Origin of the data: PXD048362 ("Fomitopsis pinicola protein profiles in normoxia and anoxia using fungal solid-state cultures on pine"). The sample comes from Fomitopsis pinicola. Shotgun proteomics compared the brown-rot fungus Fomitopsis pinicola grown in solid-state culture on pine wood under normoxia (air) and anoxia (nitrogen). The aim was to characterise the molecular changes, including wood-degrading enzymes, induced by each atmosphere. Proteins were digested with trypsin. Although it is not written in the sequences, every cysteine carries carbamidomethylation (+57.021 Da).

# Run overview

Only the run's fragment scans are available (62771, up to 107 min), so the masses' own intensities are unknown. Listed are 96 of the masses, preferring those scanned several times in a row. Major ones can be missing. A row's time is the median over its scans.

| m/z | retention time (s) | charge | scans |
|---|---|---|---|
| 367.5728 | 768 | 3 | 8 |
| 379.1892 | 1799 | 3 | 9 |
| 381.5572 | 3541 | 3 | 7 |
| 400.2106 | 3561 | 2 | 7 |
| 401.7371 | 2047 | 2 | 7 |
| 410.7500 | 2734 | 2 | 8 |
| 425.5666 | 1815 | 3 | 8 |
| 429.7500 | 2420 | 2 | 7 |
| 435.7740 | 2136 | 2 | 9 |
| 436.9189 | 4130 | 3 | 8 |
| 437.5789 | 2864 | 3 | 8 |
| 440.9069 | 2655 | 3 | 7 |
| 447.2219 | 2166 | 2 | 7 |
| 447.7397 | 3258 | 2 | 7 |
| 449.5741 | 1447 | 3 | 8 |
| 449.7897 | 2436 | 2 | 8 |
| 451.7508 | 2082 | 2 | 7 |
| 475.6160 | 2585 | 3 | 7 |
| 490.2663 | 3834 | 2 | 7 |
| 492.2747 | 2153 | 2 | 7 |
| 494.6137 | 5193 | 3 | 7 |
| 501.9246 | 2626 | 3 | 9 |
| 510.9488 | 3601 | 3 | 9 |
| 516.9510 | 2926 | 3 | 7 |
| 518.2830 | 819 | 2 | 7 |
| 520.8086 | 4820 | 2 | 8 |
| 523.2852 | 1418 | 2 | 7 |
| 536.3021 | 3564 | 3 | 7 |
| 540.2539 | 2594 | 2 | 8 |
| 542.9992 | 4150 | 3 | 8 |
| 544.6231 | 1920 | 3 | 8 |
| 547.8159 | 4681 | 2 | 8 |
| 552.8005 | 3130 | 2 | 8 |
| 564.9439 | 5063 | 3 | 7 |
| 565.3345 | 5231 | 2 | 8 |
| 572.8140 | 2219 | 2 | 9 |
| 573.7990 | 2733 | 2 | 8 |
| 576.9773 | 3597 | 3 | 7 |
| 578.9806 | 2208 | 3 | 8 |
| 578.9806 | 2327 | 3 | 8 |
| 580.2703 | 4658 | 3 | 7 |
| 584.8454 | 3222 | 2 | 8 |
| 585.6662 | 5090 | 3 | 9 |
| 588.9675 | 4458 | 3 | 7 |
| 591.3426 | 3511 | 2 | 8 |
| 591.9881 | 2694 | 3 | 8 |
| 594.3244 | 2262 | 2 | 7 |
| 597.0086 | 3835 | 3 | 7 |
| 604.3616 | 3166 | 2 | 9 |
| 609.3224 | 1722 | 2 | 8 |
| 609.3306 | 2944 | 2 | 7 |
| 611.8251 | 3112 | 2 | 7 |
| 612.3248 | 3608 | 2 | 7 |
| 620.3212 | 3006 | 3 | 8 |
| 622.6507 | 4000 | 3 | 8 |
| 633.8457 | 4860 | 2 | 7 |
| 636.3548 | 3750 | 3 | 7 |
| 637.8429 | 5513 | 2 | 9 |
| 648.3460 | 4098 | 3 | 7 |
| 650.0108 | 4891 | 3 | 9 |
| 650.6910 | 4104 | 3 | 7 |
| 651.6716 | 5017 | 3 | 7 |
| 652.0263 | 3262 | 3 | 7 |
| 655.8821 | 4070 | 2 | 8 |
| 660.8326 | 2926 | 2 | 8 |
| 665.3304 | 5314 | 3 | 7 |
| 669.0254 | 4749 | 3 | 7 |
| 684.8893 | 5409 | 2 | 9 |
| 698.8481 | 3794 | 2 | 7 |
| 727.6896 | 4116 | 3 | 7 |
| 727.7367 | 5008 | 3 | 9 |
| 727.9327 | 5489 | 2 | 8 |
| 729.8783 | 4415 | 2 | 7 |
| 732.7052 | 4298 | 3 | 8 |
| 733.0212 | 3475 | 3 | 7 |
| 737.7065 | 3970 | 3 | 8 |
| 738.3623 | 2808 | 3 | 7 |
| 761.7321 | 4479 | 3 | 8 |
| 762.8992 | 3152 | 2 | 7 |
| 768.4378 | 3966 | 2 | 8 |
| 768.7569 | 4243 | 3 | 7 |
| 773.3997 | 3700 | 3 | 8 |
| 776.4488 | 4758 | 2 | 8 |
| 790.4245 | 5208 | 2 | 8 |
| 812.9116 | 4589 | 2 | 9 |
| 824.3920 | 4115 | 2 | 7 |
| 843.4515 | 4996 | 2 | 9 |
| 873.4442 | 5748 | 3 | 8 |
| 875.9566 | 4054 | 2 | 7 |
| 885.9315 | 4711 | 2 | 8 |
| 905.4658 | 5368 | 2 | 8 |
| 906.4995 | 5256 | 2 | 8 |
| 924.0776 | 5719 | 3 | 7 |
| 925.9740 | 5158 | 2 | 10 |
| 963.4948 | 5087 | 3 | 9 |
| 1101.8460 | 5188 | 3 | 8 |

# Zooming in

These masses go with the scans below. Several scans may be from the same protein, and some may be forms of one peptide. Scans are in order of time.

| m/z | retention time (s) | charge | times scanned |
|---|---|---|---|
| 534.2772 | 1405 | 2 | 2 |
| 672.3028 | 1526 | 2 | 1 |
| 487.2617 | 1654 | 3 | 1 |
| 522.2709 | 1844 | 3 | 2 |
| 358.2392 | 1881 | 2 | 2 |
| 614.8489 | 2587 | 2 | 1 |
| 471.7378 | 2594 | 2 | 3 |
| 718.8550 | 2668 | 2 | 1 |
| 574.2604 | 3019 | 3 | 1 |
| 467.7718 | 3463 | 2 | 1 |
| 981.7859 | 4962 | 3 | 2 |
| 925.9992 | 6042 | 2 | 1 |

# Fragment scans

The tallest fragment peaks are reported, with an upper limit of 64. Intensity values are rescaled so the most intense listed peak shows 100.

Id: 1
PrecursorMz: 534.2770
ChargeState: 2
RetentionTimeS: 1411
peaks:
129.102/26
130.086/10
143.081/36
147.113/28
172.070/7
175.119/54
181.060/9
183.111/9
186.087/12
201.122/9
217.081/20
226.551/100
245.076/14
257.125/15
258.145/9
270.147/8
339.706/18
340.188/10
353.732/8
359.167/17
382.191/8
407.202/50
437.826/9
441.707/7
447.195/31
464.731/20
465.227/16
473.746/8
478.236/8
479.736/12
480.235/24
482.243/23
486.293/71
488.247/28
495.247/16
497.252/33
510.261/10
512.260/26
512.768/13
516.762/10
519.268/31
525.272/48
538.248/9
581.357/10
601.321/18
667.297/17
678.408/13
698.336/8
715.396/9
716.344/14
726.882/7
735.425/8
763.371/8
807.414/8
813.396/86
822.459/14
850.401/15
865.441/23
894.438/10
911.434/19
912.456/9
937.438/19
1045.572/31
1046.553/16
Call: no reliable match
A peptide near this m/z would explain some peaks: AANPDDPLEK (2+), giving 143.081 is b_2, 147.113 is y_1, 257.125 is b_3, 486.293 is y_4, 601.321 is y_5, 716.344 is y_6, 813.396 is y_7

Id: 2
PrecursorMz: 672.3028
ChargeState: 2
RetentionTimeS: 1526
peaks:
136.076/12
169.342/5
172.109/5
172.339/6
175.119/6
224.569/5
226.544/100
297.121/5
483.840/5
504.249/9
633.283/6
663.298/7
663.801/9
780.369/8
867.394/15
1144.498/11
Call: QAGGYSFEGSNAR
ID confidence: firm
Source protein: ADF-H domain-containing protein (FOMPIDRAFT_1039320, S8FY92, Fomitopsis schrenkii)
Fragment matches: 175.119 is y_1, 504.249 is y_5, 633.283 is y_6, 780.369 is y_7, 867.394 is y_8, 1144.498 is y_11, 297.121 is b_4-17, 172.109 is a_2, 663.298 is precursor-18(2+), 663.801 is precursor-17(2+), 136.076 is Imm-Y

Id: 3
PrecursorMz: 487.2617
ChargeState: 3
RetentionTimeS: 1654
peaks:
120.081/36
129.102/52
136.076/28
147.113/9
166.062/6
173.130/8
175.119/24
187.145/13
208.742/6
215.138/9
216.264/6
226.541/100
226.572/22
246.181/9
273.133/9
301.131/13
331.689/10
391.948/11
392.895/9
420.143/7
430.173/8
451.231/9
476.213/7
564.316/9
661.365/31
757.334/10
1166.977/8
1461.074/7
Call: YHELQKPLFER
ID confidence: firm
Source protein: Nucleosome assembly protein (FOMPIDRAFT_1025608, S8F241, Fomitopsis schrenkii)
Fragment matches: 175.119 is y_1, 451.231 is y_3, 564.316 is y_4, 661.365 is y_5, 301.131 is b_2, 430.173 is b_3, 273.133 is a_2, 120.081 is Imm-F, 136.076 is Imm-Y

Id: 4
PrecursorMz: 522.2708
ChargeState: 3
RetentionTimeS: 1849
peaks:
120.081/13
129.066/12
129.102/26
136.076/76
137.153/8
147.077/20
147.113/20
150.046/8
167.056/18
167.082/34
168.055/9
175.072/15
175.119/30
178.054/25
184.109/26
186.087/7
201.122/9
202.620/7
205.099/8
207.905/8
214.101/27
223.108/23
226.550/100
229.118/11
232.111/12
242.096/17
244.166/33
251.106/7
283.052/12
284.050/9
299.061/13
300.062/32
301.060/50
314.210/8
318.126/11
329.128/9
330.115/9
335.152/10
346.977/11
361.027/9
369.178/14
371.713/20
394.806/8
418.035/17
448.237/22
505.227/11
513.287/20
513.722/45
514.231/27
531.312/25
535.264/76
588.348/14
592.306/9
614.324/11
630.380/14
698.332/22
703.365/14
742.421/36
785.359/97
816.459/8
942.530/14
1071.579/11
Call: SSGYVESLPENVRK
ID confidence: good
Source protein: Nucleosome assembly protein (FOMPIDRAFT_1025608, S8F241, Fomitopsis schrenkii)
Fragment matches: 147.113 is y_1, 742.421 is y_6, 371.713 is y_6(2+), 942.530 is y_8, 1071.579 is y_9, 175.072 is b_2, 129.102 is y_1-18, 147.077 is a_2, 136.076 is Imm-Y
Another precursor seems to contribute: QMSYSLCR (2+), giving 175.119 is y_1, 335.152 is y_2, 448.237 is y_3, 535.264 is y_4, 698.332 is y_5, 785.359 is y_6

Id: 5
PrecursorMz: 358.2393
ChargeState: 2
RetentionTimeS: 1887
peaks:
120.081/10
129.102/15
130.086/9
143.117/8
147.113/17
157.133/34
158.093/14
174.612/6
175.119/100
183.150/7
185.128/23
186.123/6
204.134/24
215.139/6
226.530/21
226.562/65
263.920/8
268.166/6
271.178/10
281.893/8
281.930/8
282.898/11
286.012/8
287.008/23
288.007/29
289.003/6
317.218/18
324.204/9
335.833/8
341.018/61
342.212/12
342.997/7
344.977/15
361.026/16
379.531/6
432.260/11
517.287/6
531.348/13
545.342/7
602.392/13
Call: LATLIGK
ID confidence: good
Source protein: Nucleosome assembly protein (FOMPIDRAFT_1025608, S8F241, Fomitopsis schrenkii)
Fragment matches: 147.113 is y_1, 204.134 is y_2, 317.218 is y_3, 531.348 is y_5, 602.392 is y_6, 185.128 is b_2, 129.102 is y_1-18, 130.086 is y_1-17, 186.123 is y_2-18, 268.166 is b_3-18, 157.133 is a_2

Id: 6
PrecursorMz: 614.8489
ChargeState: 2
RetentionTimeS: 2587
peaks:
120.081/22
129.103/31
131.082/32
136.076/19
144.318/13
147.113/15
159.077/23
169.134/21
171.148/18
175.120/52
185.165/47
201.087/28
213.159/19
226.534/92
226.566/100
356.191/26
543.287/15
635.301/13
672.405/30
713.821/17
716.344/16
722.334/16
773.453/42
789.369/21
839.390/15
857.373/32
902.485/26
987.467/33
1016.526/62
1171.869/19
Call: VLNETGEVLVR
ID confidence: firm
Source protein: Queuosine 5'-phosphate N-glycosylase/hydrolase (FOMPIDRAFT_1160066, S8FMN4, Fomitopsis schrenkii)
Fragment matches: 175.120 is y_1, 672.405 is y_6, 773.453 is y_7, 902.485 is y_8, 1016.526 is y_9, 213.159 is b_2, 185.165 is a_2

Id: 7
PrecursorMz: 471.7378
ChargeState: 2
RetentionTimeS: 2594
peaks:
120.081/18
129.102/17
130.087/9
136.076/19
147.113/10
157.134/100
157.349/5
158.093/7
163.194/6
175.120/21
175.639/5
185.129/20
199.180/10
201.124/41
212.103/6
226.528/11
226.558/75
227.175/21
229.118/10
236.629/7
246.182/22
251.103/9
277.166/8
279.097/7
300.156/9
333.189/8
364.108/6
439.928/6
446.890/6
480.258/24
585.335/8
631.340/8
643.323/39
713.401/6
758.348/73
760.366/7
Call: AIDYFTGR
ID confidence: firm
Source protein: Nucleosome assembly protein (FOMPIDRAFT_1025608, S8F241, Fomitopsis schrenkii)
Fragment matches: 175.120 is y_1, 333.189 is y_3, 480.258 is y_4, 643.323 is y_5, 758.348 is y_6, 185.129 is b_2, 300.156 is b_3, 158.093 is y_1-17, 157.134 is a_2, 201.124 is int(ID-28), 229.118 is int(ID), 251.103 is int(DY-28), 279.097 is int(DY), 120.081 is Imm-F, 136.076 is Imm-Y

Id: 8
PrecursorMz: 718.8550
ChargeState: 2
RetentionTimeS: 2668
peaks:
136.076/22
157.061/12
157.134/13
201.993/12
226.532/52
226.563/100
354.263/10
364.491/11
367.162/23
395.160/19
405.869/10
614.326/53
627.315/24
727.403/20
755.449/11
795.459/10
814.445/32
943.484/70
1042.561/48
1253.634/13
Against scan 4, the neutral mass is about 128.10 Da lighter. Shifted by that mass: that scan's y_6 to 614.326 (y_5 here), y_8 to 814.445 (y_7 here), y_9 to 943.484 (y_8 here).
Call: SSGYVESLPENVR
ID confidence: good
Source protein: Nucleosome assembly protein (FOMPIDRAFT_1025608, S8F241, Fomitopsis schrenkii)
Fragment matches: 614.326 is y_5, 727.403 is y_6, 814.445 is y_7, 943.484 is y_8, 1042.561 is y_9, 395.160 is b_4, 157.061 is b_2-18, 367.162 is a_4, 136.076 is Imm-Y

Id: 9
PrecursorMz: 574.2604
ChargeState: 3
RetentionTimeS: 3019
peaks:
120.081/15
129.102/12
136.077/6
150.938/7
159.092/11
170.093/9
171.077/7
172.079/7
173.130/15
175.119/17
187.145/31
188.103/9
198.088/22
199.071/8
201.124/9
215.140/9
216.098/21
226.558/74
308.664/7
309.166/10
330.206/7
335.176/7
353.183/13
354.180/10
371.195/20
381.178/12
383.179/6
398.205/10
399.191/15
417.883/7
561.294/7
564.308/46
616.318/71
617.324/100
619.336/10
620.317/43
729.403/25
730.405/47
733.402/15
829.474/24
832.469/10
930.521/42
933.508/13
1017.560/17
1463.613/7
Call: no confident match

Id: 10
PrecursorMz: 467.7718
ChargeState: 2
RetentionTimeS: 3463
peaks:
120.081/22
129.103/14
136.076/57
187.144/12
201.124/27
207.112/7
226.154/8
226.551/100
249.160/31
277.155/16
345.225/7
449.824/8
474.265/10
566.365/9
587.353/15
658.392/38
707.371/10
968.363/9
Call: YLALELGR
ID confidence: good
Source protein: ADF-H domain-containing protein (FOMPIDRAFT_1039320, S8FY92, Fomitopsis schrenkii)
Fragment matches: 345.225 is y_3, 474.265 is y_4, 587.353 is y_5, 658.392 is y_6, 277.155 is b_2, 249.160 is a_2, 136.076 is Imm-Y

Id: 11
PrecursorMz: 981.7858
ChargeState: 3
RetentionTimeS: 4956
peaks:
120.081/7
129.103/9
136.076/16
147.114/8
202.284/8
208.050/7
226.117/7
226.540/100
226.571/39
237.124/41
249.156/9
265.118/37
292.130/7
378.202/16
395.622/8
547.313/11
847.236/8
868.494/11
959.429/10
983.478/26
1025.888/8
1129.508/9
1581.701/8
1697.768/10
Call: TYLYQEEVGYTGDFMYDHAIGTEIK
ID confidence: good
Source protein: Nucleosome assembly protein (FOMPIDRAFT_1025608, S8F241, Fomitopsis schrenkii)
Fragment matches: 147.114 is y_1, 547.313 is y_5, 868.494 is y_8, 1697.768 is y_15, 959.429 is y_17(2+), 265.118 is b_2, 378.202 is b_3, 129.103 is y_1-18, 1129.508 is y_20-17(2+), 237.124 is a_2, 292.130 is int(YQ), 120.081 is Imm-F, 136.076 is Imm-Y

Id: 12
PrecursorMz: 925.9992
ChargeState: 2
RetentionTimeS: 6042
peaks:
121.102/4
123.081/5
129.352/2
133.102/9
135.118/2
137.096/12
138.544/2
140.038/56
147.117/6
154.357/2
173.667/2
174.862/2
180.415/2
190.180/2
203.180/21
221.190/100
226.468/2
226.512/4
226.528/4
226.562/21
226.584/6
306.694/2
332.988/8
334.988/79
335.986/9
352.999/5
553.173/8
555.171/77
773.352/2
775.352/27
Call: ALQTM(ox)VDVLLRHAPDR
ID confidence: tentative
Source protein: RING-type domain-containing protein (FOMPIDRAFT_1155957, S8G4U6, Fomitopsis schrenkii), if the peptide is right
Fragment matches: 775.352 is b_7

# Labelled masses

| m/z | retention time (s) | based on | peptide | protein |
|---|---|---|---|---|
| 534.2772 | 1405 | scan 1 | not assigned | - |
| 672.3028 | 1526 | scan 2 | QAGGYSFEGSNAR | ADF-H domain-containing protein (S8FY92) |
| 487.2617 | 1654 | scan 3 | YHELQKPLFER | Nucleosome assembly protein (S8F241) |
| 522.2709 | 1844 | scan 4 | SSGYVESLPENVRK | Nucleosome assembly protein (S8F241) |
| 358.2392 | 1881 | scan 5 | LATLIGK | Nucleosome assembly protein (S8F241) |
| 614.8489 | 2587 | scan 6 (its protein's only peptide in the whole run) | VLNETGEVLVR | Queuosine 5'-phosphate N-glycosylase/hydrolase (S8FMN4) (rests on one peptide) |
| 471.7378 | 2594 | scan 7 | AIDYFTGR | Nucleosome assembly protein (S8F241) |
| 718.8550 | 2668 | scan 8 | SSGYVESLPENVR | Nucleosome assembly protein (S8F241) |
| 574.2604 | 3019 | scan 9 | not assigned | - |
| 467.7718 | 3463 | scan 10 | YLALELGR | ADF-H domain-containing protein (S8FY92) |
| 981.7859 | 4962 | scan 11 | TYLYQEEVGYTGDFMYDHAIGTEIK | Nucleosome assembly protein (S8F241) |
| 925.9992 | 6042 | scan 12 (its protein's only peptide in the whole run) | ALQTM(ox)VDVLLRHAPDR (uncertain) | RING-type domain-containing protein (S8G4U6), if the peptide is right (rests on one peptide) |

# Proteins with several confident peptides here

- Scans 2 and 10: 2 peptides of ADF-H domain-containing protein (FOMPIDRAFT_1039320, S8FY92, Fomitopsis schrenkii). These scans cover residues 160-172 and 314-321 of its 350 residues.
- Scans 3, 4, 5, 7, 8 and 11: 6 peptides of Nucleosome assembly protein (FOMPIDRAFT_1025608, S8F241, Fomitopsis schrenkii). These scans cover residues 64-84, 114-124, 234-258 and 340-347 of its 412 residues.